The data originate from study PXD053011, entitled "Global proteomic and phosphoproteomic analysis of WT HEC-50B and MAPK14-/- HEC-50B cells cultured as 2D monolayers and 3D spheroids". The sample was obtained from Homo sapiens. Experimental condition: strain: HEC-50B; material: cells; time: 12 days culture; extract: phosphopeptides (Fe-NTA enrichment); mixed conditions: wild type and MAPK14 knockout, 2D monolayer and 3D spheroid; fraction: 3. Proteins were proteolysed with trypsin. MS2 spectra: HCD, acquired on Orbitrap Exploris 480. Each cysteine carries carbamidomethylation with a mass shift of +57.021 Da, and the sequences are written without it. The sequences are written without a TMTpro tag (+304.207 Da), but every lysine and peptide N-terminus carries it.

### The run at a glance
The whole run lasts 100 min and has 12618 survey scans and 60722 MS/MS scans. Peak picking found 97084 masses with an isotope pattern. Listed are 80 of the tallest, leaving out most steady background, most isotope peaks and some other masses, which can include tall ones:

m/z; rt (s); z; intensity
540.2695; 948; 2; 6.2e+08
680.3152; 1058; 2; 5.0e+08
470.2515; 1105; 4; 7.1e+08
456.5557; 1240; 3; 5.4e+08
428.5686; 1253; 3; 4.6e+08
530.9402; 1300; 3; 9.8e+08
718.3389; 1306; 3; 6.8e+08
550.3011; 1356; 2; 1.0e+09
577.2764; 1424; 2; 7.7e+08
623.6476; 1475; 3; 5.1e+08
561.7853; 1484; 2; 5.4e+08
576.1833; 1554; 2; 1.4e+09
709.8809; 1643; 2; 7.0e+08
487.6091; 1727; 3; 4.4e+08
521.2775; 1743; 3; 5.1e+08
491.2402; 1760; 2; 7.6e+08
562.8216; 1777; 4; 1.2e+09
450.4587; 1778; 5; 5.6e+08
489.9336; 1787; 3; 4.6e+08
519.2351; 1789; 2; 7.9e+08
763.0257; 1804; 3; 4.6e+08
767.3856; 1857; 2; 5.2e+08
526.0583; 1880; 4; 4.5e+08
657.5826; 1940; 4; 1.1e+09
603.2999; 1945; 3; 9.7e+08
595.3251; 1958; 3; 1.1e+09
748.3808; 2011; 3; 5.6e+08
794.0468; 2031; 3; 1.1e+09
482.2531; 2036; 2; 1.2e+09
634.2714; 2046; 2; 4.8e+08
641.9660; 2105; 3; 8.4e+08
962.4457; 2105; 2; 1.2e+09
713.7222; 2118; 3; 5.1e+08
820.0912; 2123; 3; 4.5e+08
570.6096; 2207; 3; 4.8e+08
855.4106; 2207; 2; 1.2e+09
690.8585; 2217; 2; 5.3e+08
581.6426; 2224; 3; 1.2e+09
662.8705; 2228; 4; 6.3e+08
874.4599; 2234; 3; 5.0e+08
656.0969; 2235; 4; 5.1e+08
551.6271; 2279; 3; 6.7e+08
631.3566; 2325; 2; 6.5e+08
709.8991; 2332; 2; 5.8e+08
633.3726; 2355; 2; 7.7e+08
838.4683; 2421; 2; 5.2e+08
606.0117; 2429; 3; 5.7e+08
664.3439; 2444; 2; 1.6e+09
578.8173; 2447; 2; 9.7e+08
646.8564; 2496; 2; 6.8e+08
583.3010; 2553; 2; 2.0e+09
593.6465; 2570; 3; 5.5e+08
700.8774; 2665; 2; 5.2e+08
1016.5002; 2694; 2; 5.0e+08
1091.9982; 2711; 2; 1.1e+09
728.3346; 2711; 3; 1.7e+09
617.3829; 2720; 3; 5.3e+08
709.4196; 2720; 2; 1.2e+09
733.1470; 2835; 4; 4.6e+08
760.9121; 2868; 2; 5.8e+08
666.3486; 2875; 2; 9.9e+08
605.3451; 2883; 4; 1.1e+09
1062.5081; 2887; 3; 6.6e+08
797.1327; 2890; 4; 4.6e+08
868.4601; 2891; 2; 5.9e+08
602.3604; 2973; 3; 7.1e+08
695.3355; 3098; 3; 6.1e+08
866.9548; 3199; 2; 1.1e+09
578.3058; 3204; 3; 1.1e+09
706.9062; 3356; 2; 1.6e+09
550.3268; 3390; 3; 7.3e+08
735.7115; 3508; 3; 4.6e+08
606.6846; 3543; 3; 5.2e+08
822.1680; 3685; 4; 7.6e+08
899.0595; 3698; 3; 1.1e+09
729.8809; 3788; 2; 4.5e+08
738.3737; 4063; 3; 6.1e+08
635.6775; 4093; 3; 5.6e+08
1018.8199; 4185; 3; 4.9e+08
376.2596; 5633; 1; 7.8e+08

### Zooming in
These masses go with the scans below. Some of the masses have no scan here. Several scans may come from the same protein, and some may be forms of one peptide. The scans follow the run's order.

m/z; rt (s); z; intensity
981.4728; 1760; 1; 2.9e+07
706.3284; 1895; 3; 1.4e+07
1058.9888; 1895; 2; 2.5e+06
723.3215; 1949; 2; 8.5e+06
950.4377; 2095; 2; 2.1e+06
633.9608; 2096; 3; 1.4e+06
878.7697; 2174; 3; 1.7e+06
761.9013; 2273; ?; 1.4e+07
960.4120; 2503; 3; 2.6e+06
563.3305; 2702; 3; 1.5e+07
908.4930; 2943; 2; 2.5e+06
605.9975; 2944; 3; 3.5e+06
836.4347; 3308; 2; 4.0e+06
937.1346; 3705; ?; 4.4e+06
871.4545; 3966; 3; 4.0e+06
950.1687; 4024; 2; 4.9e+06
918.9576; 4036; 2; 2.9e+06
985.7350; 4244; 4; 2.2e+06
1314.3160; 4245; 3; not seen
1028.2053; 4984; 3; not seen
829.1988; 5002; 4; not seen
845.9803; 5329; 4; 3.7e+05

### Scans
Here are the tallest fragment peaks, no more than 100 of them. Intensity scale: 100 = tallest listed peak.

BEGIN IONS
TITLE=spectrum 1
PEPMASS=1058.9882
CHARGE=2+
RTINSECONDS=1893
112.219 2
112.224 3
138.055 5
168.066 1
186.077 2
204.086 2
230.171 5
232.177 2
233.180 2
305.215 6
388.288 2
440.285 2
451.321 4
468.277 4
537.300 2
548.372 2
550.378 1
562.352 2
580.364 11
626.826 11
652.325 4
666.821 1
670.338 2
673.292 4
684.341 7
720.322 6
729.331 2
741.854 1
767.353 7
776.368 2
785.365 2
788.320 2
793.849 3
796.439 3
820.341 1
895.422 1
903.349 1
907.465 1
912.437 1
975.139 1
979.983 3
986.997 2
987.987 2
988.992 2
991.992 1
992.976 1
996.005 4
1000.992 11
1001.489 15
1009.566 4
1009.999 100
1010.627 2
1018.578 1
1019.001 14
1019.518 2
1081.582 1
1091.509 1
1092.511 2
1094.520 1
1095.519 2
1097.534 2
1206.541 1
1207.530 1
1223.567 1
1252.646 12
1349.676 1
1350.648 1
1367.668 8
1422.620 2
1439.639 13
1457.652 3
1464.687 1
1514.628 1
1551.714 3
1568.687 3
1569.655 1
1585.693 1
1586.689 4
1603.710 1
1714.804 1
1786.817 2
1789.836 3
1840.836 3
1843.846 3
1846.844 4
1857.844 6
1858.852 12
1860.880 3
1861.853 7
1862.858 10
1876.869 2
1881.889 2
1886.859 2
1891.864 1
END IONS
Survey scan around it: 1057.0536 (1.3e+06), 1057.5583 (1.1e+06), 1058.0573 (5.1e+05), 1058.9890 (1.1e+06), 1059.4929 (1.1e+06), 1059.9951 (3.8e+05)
Sequences that fit:
1. YS[+79.9663]DDGNRETDEK - 0.99
Protein: RAB11-binding protein RELCH (RELCH, Q9P260)
Fragment matches:
whole tag 305.215
a1 440.285
y1 451.321
b1 468.277
b2-H3PO4 537.300
y2-H2O 562.352
y2 580.364
y8^2 626.826
b3-H3PO4 652.325
y9^2 684.341
b10-H3PO4^2 720.322
y10^2 741.854
b4-H3PO4 767.353
y11-H3PO4^2 776.368
y4 796.439
y5-H2O 907.465
parent-H3PO4^2 1009.999
y6 1081.582
b7-H3PO4 1094.520
b8-H3PO4 1223.567
y8 1252.646
y9-NH3 1350.648
y9 1367.668
b10-H3PO4 1439.639
y10-H2O 1464.687
y11-H3PO4 1551.714
b11-H3PO4 1568.687

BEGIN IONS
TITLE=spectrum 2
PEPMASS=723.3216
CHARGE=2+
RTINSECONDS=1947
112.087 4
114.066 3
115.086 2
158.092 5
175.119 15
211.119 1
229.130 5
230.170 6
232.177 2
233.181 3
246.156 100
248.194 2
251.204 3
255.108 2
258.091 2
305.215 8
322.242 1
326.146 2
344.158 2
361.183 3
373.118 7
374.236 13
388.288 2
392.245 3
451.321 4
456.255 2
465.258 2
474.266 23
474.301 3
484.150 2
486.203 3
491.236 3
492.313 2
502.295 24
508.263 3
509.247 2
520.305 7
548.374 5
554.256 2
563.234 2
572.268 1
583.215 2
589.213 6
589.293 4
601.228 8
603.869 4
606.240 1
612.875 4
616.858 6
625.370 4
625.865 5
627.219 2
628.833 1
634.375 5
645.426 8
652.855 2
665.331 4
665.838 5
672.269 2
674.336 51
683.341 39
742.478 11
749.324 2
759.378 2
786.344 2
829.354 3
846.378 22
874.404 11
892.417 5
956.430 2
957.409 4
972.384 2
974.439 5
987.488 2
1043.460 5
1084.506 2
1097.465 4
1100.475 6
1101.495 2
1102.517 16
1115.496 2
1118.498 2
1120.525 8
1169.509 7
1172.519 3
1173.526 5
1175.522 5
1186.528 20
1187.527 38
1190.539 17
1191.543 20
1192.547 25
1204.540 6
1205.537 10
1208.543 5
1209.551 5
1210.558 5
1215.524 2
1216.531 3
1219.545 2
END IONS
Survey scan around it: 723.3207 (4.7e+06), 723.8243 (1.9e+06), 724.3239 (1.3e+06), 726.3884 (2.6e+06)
Sequences that fit:
1. S[+79.9663]QPCDLDAR - 0.99
Protein: Protein FAM53C (FAM53C, Q9NYF3)
Fragment matches:
imm(R-NH3) 112.087
y1-NH3 158.092
y1 175.119
y2-NH3 229.130
y2 246.156
internal PC 258.091
whole tag 305.215
y3-NH3 344.158
y3 361.183
internal PCD 373.118
y4-H2O 456.255
y4 474.266
internal PCDL 486.203
b2-H3PO4 502.295
y5 589.293
internal PCDLD 601.228
internal PCDLDA 672.269
parent-H3PO4^2 674.336
y6 749.324
b4-H3PO4 759.378
y7-NH3 829.354
y7 846.378
b5-H3PO4 874.404
y8-H2O 956.430
y8-NH3 957.409
b5 972.384
y8 974.439
b6-H3PO4 987.488
b7-H3PO4 1102.517

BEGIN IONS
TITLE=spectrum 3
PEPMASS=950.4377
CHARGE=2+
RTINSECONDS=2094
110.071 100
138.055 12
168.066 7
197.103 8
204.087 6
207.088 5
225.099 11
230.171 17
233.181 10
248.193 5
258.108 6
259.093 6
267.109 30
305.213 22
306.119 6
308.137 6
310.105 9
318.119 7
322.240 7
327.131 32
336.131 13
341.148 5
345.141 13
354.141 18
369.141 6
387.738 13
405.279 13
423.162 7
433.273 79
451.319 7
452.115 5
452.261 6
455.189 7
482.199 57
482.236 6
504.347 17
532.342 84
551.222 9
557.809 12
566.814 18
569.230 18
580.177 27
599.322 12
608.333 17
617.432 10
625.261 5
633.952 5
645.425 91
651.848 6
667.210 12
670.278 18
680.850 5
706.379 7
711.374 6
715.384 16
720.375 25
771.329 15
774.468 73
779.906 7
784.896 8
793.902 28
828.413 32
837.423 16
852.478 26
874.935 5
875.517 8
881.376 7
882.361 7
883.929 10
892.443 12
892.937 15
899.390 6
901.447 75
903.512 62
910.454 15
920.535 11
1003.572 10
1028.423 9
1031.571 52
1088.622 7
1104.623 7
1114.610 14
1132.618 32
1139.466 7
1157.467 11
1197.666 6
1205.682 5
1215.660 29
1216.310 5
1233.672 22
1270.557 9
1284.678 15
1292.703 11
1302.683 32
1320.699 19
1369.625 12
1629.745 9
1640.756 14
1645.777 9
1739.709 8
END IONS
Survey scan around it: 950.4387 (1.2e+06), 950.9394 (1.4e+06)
Sequences that fit:
1. QVIEEQTTSHES[+79.9663]Q - 0.99
Protein: MAP kinase-activated protein kinase 5 (MAPKAPK5, Q8IW41)
Fragment matches:
imm(H) 110.071
internal SH-CO 197.103
internal SH-H2O 207.088
internal SH 225.099
internal EQ 258.108
internal EE 259.093
internal HE 267.109
whole tag 305.213
internal SHE-H2O 336.131
y3-H3PO4 345.141
internal SHE 354.141
a1 405.279
b1 433.273
internal TSHE 455.189
y4-H3PO4 482.199
a2 504.347
b2 532.342
y5-H3PO4 569.230
y4 580.177
a3 617.432
b3 645.425
y5 667.210
y6-H3PO4 670.278
b10-H2O^2 720.375
y7-H3PO4 771.329
b4 774.468
b11-H2O^2 784.896
b11^2 793.902
b12-H3PO4^2 828.413
a5 875.517
y8-H3PO4 899.390
parent-H3PO4^2 901.447
b5 903.512
a6 1003.572
y9-H3PO4 1028.423
b6 1031.571
a7 1104.623
b7-H2O 1114.610
b7 1132.618
y10-H3PO4 1157.467
b8-H2O 1215.660
b8 1233.672
y11-H3PO4 1270.557
a9 1292.703
b9-H2O 1302.683
b9 1320.699
y12-H3PO4 1369.625

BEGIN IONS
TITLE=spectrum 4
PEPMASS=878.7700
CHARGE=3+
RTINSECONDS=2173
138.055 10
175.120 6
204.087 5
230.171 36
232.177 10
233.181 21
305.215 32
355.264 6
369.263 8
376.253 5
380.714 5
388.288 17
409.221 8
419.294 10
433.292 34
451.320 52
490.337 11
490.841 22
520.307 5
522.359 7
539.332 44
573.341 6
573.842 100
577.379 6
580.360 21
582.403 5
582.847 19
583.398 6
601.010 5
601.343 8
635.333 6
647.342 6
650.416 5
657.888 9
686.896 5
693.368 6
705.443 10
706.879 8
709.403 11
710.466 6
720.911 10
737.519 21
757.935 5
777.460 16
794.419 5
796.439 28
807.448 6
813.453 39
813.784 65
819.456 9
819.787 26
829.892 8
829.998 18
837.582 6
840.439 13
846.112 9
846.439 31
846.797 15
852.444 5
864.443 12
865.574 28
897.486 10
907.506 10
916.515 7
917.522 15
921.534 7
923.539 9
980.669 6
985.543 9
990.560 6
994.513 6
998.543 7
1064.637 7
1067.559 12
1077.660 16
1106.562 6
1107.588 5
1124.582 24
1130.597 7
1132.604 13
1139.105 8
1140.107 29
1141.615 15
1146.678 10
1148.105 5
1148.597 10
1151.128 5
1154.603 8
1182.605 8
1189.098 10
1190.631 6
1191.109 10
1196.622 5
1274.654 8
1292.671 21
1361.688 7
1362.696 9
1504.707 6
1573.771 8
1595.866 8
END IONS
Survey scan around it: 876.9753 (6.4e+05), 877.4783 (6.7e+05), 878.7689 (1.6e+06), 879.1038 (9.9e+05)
Sequences that fit:
1. KQPDS[+79.9663]PAGS[+79.9663]TTSEEK - 0.80
2. KQPDS[+79.9663]PAGST[+79.9663]TSEEK - 0.20
Protein: Teashirt homolog 1 (TSHZ1, Q6ZSZ6)
Fragment matches, assuming the first:
whole tag 305.215
b1^2 369.263
b2^2 433.292
y1 451.320
b4^2 539.332
b5-H3PO4^2 573.842
y2 580.360
b7-H3PO4^2 657.888
b7^2 706.879
y3 709.403
b1 737.519
y4 796.439
a2 837.582
parent-H3PO4^3 846.112
b2 865.574
y5 897.486
y6 998.543
y7-H3PO4 1067.559
b4 1077.660
y8-H3PO4 1124.582
b5-H3PO4 1146.678
y10-H3PO4 1292.671

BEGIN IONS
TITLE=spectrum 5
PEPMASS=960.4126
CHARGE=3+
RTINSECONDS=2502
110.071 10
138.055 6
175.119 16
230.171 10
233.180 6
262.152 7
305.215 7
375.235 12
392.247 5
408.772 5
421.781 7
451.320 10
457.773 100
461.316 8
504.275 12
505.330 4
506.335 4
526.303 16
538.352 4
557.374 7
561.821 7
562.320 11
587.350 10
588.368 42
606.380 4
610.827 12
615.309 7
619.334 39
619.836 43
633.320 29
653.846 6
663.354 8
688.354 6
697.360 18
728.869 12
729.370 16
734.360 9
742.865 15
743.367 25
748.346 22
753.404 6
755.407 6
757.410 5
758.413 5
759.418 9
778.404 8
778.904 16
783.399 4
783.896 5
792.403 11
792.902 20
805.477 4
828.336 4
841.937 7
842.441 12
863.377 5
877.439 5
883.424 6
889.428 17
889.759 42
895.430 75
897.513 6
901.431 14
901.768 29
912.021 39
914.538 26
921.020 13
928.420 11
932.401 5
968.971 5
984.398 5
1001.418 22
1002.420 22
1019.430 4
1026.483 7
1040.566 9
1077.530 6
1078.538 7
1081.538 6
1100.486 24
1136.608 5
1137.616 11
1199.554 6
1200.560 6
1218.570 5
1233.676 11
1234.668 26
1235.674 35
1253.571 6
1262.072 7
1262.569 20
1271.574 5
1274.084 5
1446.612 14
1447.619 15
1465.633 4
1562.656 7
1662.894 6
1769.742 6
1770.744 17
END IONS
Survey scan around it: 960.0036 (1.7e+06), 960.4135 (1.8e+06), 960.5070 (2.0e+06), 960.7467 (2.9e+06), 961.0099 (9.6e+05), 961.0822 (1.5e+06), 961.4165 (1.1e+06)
Sequences that fit:
1. RLPQDHADSCVVS[+79.9663]S[+79.9663]DDEELSR - 0.80
2. RLPQDHADS[+79.9663]CVVSS[+79.9663]DDEELSR - 0.15
Protein: E3 ubiquitin-protein ligase RNF4 (RNF4, P78317)
Fragment matches, assuming the first:
imm(H) 110.071
y1 175.119
y2 262.152
whole tag 305.215
y3 375.235
b5^2 457.773
b1 461.316
y4 504.275
b6^2 526.303
b2-NH3 557.374
b7^2 561.821
b8-NH3^2 610.827
y5-H2O 615.309
b8^2 619.334
b8^2 isotope 619.836
y5 633.320
b9-H2O^2 653.846
b10^2 742.865
b10^2 isotope 743.367
y6 748.346
b11-H2O^2 783.399
b11-H2O^2 isotope 783.896
b11^2 792.403
b12^2 841.937
b12^2 isotope 842.441
y7 863.377
b5-NH3 897.513
b5 914.538
y8-H3PO4 932.401

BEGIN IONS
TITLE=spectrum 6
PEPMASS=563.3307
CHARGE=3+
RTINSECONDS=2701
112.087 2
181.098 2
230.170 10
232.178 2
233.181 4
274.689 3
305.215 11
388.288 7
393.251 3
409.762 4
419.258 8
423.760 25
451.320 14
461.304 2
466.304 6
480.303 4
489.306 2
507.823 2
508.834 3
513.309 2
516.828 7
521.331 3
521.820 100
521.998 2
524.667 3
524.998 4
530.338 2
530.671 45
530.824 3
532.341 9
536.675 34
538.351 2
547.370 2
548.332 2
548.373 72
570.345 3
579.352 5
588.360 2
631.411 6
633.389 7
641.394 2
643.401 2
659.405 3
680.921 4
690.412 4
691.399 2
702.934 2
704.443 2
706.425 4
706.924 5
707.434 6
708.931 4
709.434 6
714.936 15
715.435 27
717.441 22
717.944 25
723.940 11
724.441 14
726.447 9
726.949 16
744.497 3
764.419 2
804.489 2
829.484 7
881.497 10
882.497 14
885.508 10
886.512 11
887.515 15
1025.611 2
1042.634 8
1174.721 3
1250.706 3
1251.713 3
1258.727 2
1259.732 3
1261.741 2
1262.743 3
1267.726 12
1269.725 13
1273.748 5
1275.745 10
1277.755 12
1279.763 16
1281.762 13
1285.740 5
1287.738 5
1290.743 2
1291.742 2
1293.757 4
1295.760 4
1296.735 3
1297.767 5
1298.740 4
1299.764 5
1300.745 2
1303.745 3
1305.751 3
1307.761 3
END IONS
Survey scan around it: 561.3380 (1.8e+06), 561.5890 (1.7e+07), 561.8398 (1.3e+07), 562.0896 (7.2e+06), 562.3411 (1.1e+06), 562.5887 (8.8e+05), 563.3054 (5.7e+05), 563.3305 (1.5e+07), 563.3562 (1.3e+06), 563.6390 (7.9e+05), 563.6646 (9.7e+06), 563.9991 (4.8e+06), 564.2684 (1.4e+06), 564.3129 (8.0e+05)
Sequences that fit:
1. NLTGRLT[+79.9663]PK - 0.99
Protein: Teashirt homolog 1 (TSHZ1, Q6ZSZ6)
Fragment matches:
imm(R-NH3) 112.087
y2^2 274.689
whole tag 305.215
b1 419.258
b5^2 423.760
y1 451.320
b6^2 480.303
b7-H3PO4^2 521.820
parent-H3PO4^3 530.671
b2 532.341
y2 548.373
b8-H3PO4^2 570.345
y3-H3PO4 631.411
b3 633.389
b4 690.412
y4-H3PO4 744.497
b5-NH3 829.484
b7-H3PO4 1042.634
y8-H2O 1251.713
y8 1269.725

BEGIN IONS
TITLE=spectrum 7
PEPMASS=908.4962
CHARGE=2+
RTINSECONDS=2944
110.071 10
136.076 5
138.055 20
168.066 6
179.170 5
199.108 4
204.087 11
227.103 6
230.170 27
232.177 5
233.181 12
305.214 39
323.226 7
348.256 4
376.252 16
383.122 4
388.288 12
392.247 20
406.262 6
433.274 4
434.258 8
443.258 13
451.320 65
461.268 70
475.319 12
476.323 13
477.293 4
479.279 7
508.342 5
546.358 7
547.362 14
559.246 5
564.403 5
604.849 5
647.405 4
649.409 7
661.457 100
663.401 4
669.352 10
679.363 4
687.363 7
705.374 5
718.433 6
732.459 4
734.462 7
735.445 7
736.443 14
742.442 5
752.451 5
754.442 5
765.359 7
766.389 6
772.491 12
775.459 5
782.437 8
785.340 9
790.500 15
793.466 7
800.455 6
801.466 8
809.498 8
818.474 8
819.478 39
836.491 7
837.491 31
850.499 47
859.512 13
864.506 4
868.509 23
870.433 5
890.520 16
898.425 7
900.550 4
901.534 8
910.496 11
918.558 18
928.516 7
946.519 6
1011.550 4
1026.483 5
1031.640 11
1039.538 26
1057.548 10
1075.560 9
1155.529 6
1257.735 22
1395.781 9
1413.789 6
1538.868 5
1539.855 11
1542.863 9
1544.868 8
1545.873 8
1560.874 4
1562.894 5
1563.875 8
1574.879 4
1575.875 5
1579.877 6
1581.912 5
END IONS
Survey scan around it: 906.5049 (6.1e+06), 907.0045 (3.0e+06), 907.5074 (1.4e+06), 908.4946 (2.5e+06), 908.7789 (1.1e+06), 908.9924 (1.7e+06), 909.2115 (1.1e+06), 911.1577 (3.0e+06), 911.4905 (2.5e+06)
Sequences that fit:
1. SS[+79.9663]PEIQEPIK - 0.99
Protein: RAB11-binding protein RELCH (RELCH, Q9P260)
Fragment matches:
whole tag 305.214
b1 392.247
y1 451.320
b2-H3PO4 461.268
b2 559.246
y2 564.403
y3 661.457
b4-H3PO4 687.363
y4-H2O 772.491
b4 785.340
y4 790.500
a5 870.433
b5 898.425
y5-H2O 900.550
y5-NH3 901.534
y5 918.558
b6 1026.483
y6 1031.640
b7-H3PO4 1057.548
b7 1155.529
y8 1257.735

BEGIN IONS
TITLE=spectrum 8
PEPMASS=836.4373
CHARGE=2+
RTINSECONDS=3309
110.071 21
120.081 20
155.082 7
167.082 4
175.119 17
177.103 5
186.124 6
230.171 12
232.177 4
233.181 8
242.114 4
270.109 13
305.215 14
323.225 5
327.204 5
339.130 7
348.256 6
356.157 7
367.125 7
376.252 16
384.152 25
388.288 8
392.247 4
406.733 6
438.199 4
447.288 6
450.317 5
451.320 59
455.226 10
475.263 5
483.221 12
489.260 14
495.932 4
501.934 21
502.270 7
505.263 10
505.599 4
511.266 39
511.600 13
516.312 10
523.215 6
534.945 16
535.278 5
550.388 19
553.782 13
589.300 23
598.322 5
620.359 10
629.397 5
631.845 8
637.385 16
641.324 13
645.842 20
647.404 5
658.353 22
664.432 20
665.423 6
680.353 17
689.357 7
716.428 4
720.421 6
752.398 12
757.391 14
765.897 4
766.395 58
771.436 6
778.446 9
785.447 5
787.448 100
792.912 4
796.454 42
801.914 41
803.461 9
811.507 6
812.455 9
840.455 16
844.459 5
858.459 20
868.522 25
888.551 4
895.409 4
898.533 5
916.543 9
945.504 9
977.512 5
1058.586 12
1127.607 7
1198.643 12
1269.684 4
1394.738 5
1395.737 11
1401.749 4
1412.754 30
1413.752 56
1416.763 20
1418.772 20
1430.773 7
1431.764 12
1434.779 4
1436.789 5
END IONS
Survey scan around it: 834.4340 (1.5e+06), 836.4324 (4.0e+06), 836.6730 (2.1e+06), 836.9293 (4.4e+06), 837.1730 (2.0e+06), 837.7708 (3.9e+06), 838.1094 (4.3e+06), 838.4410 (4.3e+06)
Sequences that fit:
1. AAS[+79.9663]LSSIPSGIER - 0.95
Protein: Isoform 8 of Dystonin (DST, Q03001-13)
Fragment matches:
y1 175.119
internal PSG 242.114
whole tag 305.215
a1 348.256
b1 376.252
b2 447.288
b3-H3PO4 516.312
b4-H3PO4 629.397
y6-NH3 641.324
y6 658.353
b5-H3PO4 716.428
y7 771.436
parent-H3PO4^2 787.448
b6-H3PO4 803.461
y8-H2O 840.455
b7-H3PO4 916.543
y9 945.504
y10 1058.586
y11-H3PO4 1127.607
y12-H3PO4 1198.643

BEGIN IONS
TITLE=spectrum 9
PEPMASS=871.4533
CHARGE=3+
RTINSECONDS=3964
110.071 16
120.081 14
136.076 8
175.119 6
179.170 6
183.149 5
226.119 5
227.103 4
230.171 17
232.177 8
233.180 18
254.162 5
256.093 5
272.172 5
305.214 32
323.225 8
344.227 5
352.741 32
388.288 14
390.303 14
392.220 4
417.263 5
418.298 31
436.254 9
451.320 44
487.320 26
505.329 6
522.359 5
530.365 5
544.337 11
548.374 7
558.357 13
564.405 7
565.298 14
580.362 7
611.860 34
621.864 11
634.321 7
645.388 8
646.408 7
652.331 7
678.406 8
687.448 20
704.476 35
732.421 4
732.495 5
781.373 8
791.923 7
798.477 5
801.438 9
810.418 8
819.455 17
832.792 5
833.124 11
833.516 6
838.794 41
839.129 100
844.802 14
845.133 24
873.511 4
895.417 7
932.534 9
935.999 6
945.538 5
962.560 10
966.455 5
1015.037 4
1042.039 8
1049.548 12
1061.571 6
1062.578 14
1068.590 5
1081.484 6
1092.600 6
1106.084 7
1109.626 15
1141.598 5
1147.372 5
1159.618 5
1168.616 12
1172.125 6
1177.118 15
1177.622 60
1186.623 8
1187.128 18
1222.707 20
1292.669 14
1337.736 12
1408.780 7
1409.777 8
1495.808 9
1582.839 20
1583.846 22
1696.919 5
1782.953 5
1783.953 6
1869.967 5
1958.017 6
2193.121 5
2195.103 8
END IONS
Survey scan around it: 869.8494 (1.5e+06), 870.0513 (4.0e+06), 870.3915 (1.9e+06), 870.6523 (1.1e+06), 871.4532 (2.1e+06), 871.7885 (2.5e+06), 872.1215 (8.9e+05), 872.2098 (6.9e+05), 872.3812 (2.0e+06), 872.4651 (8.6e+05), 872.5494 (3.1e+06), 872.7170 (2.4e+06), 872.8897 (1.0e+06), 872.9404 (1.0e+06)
Sequences that fit:
1. LSAS[+79.9663]SSISSADLFEEPRK - 0.40
2. LS[+79.9663]ASSSISSADLFEEPRK - 0.30
3. LSASS[+79.9663]SISSADLFEEPRK - 0.20
4. LSASSS[+79.9663]ISSADLFEEPRK - 0.05
Protein: ADP-ribosylation factor GTPase-activating protein 3 (ARFGAP3, Q9NP61)
Fragment matches, assuming the first:
imm(F) 120.081
internal EP 227.103
internal PR 254.162
whole tag 305.214
y3-NH3^2 344.227
y3^2 352.741
a1 390.303
y4^2 417.263
b1 418.298
y1 451.320
b2-H2O 487.320
b2 505.329
a3 548.374
b3-H2O 558.357
y7^2 611.860
b4-H3PO4 645.388
y3-NH3 687.448
y3 704.476
b5-H3PO4 732.421
y11^2 791.923
b6-H3PO4 819.455
y4 833.516
parent-H3PO4^3 838.794
parent-H3PO4^3 isotope 839.129
b7-H3PO4 932.534
y5-NH3 945.538
y5 962.560
y6-NH3 1092.600
y6 1109.626
y7 1222.707
b11-H3PO4 1292.669
y8 1337.736
y9 1408.780
y9 isotope 1409.777
y10 1495.808
y11 1582.839
y11 isotope 1583.846
y13 1782.953
y13 isotope 1783.953

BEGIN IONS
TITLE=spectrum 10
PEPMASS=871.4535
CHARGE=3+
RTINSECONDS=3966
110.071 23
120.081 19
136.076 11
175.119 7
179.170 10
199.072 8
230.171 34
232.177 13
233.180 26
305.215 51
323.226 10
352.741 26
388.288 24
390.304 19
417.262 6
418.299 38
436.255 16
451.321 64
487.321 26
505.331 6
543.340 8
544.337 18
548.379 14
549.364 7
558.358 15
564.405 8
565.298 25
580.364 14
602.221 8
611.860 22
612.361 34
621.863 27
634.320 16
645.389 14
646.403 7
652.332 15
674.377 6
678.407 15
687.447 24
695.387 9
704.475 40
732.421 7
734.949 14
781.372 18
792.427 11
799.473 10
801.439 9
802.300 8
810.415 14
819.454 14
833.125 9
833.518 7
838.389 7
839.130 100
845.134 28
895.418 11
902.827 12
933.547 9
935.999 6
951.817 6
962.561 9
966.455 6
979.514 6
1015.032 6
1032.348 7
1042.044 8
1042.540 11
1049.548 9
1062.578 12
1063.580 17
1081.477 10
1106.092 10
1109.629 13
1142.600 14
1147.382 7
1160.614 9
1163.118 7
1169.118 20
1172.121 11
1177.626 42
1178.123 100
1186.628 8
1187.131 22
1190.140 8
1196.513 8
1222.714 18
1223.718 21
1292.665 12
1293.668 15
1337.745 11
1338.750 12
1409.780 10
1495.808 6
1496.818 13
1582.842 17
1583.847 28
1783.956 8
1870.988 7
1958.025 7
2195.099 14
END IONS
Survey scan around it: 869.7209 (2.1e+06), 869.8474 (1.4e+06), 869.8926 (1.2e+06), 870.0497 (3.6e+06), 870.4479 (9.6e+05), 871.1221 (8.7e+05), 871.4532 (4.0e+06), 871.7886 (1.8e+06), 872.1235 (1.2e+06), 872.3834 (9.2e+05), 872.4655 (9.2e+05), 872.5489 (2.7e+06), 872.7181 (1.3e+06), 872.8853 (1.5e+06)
Sequences that fit:
1. LSAS[+79.9663]SSISSADLFEEPRK - 0.60
2. LSASS[+79.9663]SISSADLFEEPRK - 0.20
3. LS[+79.9663]ASSSISSADLFEEPRK - 0.10
4. LSASSS[+79.9663]ISSADLFEEPRK - 0.10
Protein: ADP-ribosylation factor GTPase-activating protein 3 (ARFGAP3, Q9NP61)
Fragment matches, assuming the first:
imm(F) 120.081
whole tag 305.215
y3^2 352.741
a1 390.304
y4^2 417.262
b1 418.299
y1 451.321
b2-H2O 487.321
b2 505.331
a3 548.379
b3-H2O 558.358
y7^2 611.860
b4-H3PO4 645.389
y3-NH3 687.447
y3 704.475
b5-H3PO4 732.421
b6-H3PO4 819.454
y4 833.518
y5 962.561
y6 1109.629
y7 1222.714
y7 isotope 1223.718
b11-H3PO4 1292.665
b11-H3PO4 isotope 1293.668
y8 1337.745
y8 isotope 1338.750
y10 1495.808
y11 1582.842
y11 isotope 1583.847

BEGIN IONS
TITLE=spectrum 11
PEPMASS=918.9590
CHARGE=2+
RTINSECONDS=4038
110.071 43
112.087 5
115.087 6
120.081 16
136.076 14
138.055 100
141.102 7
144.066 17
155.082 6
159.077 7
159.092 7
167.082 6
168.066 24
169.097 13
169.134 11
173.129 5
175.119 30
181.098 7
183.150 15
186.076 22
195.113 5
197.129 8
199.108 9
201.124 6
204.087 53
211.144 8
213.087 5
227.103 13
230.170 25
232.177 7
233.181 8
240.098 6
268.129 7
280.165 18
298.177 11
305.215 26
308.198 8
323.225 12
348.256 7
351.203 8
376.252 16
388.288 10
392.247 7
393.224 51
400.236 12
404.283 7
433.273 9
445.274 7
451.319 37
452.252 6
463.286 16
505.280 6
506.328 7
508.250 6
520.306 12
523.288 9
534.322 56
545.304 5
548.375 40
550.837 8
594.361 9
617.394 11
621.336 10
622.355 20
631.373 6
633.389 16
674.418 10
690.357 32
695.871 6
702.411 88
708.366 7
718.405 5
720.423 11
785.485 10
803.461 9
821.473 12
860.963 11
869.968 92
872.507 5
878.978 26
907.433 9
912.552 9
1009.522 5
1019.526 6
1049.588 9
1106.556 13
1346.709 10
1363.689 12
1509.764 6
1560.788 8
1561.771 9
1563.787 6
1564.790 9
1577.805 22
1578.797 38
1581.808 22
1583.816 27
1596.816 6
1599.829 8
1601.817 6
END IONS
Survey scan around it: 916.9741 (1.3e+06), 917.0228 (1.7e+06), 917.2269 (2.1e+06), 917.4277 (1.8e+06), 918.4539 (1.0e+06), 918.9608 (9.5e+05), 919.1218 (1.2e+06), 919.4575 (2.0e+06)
Sequences that fit:
1. AGSISTLDS[+79.9663]LDFAR - 0.99
Protein: RAB11-binding protein RELCH (RELCH, Q9P260)
Fragment matches:
imm(R-NH3) 112.087
imm(F) 120.081
y1 175.119
whole tag 305.215
a1 348.256
b1 376.252
y3 393.224
b2 433.273
y4 508.250
b3 520.306
y5 621.336
b4 633.389
y6-H3PO4 690.357
b5-H2O 702.411
b5 720.423
b6-H2O 803.461
b6 821.473
parent-H3PO4^2 869.968
y9-H3PO4 1019.526
b8 1049.588
y10-H3PO4 1106.556
b11-H3PO4 1346.709
y13-H3PO4 1363.689

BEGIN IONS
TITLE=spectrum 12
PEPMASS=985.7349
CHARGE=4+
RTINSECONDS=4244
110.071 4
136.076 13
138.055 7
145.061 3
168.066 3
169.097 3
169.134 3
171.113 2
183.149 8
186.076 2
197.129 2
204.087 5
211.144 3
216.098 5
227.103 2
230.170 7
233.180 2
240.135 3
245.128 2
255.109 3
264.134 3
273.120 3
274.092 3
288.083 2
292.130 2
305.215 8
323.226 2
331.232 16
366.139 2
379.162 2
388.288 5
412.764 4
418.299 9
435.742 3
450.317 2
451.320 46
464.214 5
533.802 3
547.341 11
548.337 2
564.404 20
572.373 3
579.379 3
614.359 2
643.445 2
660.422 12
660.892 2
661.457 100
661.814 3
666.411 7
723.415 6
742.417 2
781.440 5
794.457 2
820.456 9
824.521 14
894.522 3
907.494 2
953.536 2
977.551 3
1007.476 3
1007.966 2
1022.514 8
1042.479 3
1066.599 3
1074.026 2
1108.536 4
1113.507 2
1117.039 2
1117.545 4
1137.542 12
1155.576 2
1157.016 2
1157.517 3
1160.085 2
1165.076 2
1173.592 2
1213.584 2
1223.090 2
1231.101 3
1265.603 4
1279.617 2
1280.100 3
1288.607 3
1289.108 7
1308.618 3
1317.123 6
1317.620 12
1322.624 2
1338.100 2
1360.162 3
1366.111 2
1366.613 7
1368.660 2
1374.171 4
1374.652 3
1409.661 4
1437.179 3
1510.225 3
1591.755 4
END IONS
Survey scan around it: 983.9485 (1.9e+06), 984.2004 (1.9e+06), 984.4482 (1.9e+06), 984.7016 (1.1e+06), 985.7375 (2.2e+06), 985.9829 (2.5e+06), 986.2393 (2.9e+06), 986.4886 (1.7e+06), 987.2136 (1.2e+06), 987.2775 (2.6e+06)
Sequences that fit:
1. LELCSDDQGSLS[+79.9663]PARETSIDDGLGSQYPLK - 0.90
Protein: Nuclear factor of activated T-cells, cytoplasmic 3 (NFATC3, Q12968)
Fragment matches:
imm(Y) 136.076
internal GS 145.061
internal PA 169.097
internal GL 171.113
internal PL-CO 183.149
internal PL 211.144
internal SQ 216.098
internal QGS-H2O 255.109
internal QY-CO 264.134
internal QGS 273.120
internal DDG 288.083
internal QY 292.130
whole tag 305.215
y3^2 331.232
internal SQY 379.162
y4^2 412.764
b1 418.299
y1 451.320
b2 547.341
y2 564.404
y3-H2O 643.445
b3 660.422
y3 661.457
b4 820.456
y4 824.521
b5 907.494
b15^2 1007.476
b6 1022.514
b17-H2O^2 1113.507
b18-H3PO4^2 1117.039
b18-H3PO4^2 isotope 1117.545
b7 1137.542
b18-H2O^2 1157.016
b18-NH3^2 1157.517
b19-H3PO4^2 1173.592
b20-H3PO4^2 1231.101
b8 1265.603
b21-H3PO4^2 1288.607
b21-H3PO4^2 isotope 1289.108
b22-H3PO4^2 1317.123
b22-H3PO4^2 isotope 1317.620
b9 1322.624
b22^2 1366.111
b22^2 isotope 1366.613
b10 1409.661
b12-H3PO4 1591.755

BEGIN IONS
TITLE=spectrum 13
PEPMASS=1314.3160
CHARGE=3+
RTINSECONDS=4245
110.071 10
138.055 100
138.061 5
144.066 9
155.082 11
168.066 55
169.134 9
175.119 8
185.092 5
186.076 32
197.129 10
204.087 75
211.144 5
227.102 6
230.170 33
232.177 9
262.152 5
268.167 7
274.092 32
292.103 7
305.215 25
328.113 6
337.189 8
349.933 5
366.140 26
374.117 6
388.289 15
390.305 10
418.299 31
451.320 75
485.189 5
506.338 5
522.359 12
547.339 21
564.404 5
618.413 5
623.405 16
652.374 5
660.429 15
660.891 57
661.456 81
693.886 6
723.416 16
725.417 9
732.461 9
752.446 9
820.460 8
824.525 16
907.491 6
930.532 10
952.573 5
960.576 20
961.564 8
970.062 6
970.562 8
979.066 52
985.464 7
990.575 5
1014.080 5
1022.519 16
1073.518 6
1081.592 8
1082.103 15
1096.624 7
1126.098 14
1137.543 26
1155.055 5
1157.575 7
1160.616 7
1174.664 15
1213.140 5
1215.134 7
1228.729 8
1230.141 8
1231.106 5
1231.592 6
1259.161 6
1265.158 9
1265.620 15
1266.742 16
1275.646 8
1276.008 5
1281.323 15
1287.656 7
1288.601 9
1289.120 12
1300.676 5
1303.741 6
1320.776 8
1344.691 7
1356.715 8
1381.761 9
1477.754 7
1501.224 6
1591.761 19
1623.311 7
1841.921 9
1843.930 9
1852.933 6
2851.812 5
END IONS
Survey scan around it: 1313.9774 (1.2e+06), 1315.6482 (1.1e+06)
Sequences that fit:
1. LELCSDDQGSLS[+79.9663]PARETSIDDGLGSQYPLK with an M+1 precursor - 0.95
2. LELCSDDQGS[+79.9663]LSPARETSIDDGLGSQYPLK with an M+1 precursor - 0.05
Protein: Nuclear factor of activated T-cells, cytoplasmic 3 (NFATC3, Q12968)
Fragment matches, assuming the first:
whole tag 305.215
a1 390.305
b1 418.299
y1 451.320
b2 547.339
y2 564.404
b3 660.429
y3 661.456
b4 820.460
y4 824.525
b5 907.491
y5 952.573
b6 1022.519
b17-H3PO4^2 1073.518
y7 1096.624
y18^2 1126.098
b7 1137.543
y19-H3PO4^2 1160.616
b20-H3PO4^2 1231.106
b8 1265.620
y9 1266.742
parent-H3PO4^3 1281.323
b21-H3PO4^2 1288.601
y10 1381.761
b12-H3PO4 1591.761

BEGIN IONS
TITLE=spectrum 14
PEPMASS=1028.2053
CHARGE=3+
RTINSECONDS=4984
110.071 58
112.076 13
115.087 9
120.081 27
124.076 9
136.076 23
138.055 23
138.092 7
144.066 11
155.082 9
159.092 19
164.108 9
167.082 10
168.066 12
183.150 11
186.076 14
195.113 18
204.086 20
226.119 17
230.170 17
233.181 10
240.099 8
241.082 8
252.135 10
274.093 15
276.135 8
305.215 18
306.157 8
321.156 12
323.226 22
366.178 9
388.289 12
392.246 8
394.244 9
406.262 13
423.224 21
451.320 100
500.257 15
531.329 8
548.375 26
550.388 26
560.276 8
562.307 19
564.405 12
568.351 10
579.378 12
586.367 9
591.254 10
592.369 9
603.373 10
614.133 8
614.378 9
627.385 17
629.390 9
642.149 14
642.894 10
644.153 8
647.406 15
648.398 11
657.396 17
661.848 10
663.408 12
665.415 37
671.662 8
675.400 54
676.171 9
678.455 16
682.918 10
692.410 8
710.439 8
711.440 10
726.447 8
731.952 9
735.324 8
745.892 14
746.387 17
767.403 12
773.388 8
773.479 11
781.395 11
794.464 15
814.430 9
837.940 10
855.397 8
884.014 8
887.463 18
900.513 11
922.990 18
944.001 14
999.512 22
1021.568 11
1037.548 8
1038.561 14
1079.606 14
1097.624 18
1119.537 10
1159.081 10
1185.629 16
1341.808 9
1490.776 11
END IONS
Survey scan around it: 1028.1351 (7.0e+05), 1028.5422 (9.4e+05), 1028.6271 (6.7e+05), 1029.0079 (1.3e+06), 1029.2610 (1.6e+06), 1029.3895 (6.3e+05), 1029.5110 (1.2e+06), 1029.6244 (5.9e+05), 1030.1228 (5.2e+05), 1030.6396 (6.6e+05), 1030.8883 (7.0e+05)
Sequences that fit:
1. TSS[+79.9663]LPPLDWPLPAHFGQCELK with an M+1 precursor - 0.60
2. TS[+79.9663]SLPPLDWPLPAHFGQCELK with an M+1 precursor - 0.25
Protein: Nuclear factor of activated T-cells, cytoplasmic 3 (NFATC3, Q12968)
Fragment matches, assuming the first:
imm(H) 110.071
imm(F) 120.081
imm(W) 159.092
whole tag 305.215
internal PAH 306.157
b1 406.262
internal PPLD 423.224
y1 451.320
y2 564.405
y8^2 661.848
b4-H3PO4 675.400
y10^2 745.892
y13^2 944.001
y6 1038.561
b8-H3PO4 1097.624
y7 1185.629
y10 1490.776

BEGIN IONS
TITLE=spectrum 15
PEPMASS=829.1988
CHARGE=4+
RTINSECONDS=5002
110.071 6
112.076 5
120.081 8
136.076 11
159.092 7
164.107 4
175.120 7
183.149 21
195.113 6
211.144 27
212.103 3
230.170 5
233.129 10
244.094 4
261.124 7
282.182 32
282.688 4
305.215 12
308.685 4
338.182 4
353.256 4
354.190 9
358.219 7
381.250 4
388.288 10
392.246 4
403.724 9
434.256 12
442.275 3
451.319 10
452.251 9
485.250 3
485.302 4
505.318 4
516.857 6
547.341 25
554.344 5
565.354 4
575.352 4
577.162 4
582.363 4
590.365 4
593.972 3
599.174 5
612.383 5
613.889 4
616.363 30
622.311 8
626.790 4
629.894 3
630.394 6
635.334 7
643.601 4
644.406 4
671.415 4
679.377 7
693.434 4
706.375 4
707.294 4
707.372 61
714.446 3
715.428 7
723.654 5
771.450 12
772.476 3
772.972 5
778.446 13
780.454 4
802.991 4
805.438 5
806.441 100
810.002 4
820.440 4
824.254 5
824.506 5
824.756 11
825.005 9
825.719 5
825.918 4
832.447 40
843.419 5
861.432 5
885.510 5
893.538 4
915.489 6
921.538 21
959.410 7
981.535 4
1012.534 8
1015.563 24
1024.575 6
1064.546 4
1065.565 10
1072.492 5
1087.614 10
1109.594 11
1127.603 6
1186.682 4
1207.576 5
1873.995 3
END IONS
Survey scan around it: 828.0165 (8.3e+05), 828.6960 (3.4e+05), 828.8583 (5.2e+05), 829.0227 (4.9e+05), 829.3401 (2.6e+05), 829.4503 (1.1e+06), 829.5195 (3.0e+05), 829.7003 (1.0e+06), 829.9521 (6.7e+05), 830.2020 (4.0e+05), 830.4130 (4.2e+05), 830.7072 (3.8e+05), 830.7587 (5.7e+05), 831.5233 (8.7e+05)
Sequences that fit:
1. ELCVPLAVPYLDKPPT[+79.9663]PLHFYR - 0.99
Protein: Bifunctional peptidase and (3S)-lysyl hydroxylase JMJD7 (JMJD7, P0C870) (or a close relative)
Fragment matches:
imm(H) 110.071
imm(F) 120.081
imm(Y) 136.076
y1 175.120
internal PL-CO 183.149
internal PP 195.113
internal PL 211.144
internal PY-CO 233.129
internal PY 261.124
internal PLA 282.182
whole tag 305.215
y2 338.182
internal VPLA 381.250
b1 434.256
y3 485.250
b2 547.341
y4 622.311
a3 679.377
b3 707.372
y10-H3PO4^2 771.450
a4 778.446
b4 806.441
y10^2 820.440
y6 832.447
y12-H3PO4^2 885.510
y7-H3PO4 915.489
internal PYLDK 921.538
y8-H3PO4 1012.534
y14-H3PO4^2 1015.563
y14^2 1064.546
b7 1087.614
y9-H3PO4 1109.594
b8 1186.682
y9 1207.576

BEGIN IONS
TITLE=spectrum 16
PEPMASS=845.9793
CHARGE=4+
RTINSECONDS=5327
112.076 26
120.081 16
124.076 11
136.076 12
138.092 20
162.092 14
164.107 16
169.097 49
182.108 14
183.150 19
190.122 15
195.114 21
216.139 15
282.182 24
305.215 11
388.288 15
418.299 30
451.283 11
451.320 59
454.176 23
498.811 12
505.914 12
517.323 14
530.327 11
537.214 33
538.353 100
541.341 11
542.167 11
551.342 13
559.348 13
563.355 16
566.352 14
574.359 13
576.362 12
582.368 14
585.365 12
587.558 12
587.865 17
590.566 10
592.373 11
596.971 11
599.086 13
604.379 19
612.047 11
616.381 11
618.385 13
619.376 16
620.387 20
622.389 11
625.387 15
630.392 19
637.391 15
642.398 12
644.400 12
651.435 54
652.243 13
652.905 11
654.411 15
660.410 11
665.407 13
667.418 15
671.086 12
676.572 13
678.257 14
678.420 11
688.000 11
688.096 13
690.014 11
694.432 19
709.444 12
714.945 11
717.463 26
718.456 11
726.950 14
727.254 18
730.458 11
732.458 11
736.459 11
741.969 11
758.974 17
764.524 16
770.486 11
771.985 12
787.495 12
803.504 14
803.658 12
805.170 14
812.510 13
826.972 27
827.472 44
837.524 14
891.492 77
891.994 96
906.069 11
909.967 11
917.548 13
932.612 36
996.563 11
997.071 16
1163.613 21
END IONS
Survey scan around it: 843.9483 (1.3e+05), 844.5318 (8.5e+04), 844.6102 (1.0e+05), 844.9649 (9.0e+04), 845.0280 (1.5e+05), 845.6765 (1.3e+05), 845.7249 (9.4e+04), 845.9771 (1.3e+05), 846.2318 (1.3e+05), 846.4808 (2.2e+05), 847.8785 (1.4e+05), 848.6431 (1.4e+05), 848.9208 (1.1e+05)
Sequences that fit:
1. LWLEAMDGKEPIY[+79.9663]TLPAIISK - 0.55
2. LWLEAMDGKEPIYT[+79.9663]LPAIISK - 0.40
Protein: Rho GTPase-activating protein 42 (ARHGAP42, A6NI28)
Fragment matches, assuming the first:
imm(Y) 136.076
internal LPA 282.182
whole tag 305.215
b1 418.299
y1 451.320
internal PIY[+79.9663] 454.176
y2 538.353
b2 604.379
internal GKE 619.376
y3 651.435
b3 717.463
y4 764.524
b9^2 826.972
b9^2 isotope 827.472
b10^2 891.492
b10^2 isotope 891.994
b5 917.548
y6 932.612
b12^2 996.563
b12^2 isotope 997.071
b7 1163.613

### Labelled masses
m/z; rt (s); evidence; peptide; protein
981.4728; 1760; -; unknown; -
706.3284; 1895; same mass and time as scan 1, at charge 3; YS[+79.9663]DDGNRETDEK; RELCH
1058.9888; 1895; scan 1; YS[+79.9663]DDGNRETDEK; RELCH
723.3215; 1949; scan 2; S[+79.9663]QPCDLDAR; FAM53C
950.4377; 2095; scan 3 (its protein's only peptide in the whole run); QVIEEQTTSHES[+79.9663]Q; MAPKAPK5 (rests on one peptide)
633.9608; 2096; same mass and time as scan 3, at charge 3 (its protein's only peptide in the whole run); QVIEEQTTSHES[+79.9663]Q; MAPKAPK5 (rests on one peptide)
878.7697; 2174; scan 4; KQPDS[+79.9663]PAGS[+79.9663]TTSEEK (site uncertain); TSHZ1
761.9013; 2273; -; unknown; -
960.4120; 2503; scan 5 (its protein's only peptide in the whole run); RLPQDHADSCVVS[+79.9663]S[+79.9663]DDEELSR (site uncertain); RNF4 (rests on one peptide)
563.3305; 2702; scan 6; NLTGRLT[+79.9663]PK; TSHZ1
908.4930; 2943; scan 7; SS[+79.9663]PEIQEPIK; RELCH
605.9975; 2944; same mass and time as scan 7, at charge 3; SS[+79.9663]PEIQEPIK; RELCH
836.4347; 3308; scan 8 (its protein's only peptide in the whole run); AAS[+79.9663]LSSIPSGIER; DST (rests on one peptide)
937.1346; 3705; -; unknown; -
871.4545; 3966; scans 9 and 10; LSAS[+79.9663]SSISSADLFEEPRK (site uncertain); ARFGAP3
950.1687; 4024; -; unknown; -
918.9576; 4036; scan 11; AGSISTLDS[+79.9663]LDFAR; RELCH
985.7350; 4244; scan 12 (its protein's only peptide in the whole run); LELCSDDQGSLS[+79.9663]PARETSIDDGLGSQYPLK; NFATC3 (rests on one peptide)
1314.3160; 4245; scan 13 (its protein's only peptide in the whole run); LELCSDDQGSLS[+79.9663]PARETSIDDGLGSQYPLK with an M+1 precursor (site uncertain); NFATC3 (rests on one peptide)
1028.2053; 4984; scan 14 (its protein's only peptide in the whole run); TSS[+79.9663]LPPLDWPLPAHFGQCELK with an M+1 precursor (site uncertain); NFATC3 (rests on one peptide)
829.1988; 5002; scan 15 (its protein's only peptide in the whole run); ELCVPLAVPYLDKPPT[+79.9663]PLHFYR; JMJD7 (or a close relative) (rests on one peptide)
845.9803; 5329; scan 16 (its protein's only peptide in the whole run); LWLEAMDGKEPIY[+79.9663]TLPAIISK (site uncertain); ARHGAP42 (rests on one peptide)

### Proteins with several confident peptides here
- Scans 1, 7 and 11: 3 peptides of RAB11-binding protein RELCH (RELCH, Q9P260). These scans cover residues 178-203 and 243-252 of its 1216 residues.
- Scans 4 and 6: 2 peptides of Teashirt homolog 1 (TSHZ1, Q6ZSZ6). These scans cover residues 485-499 and 846-854 of its 1077 residues.
- Scans 12, 13 and 14: 2 peptides of Nuclear factor of activated T-cells, cytoplasmic 3 (NFATC3, Q12968). These scans cover residues 355-384 and 414-434 of its 1075 residues.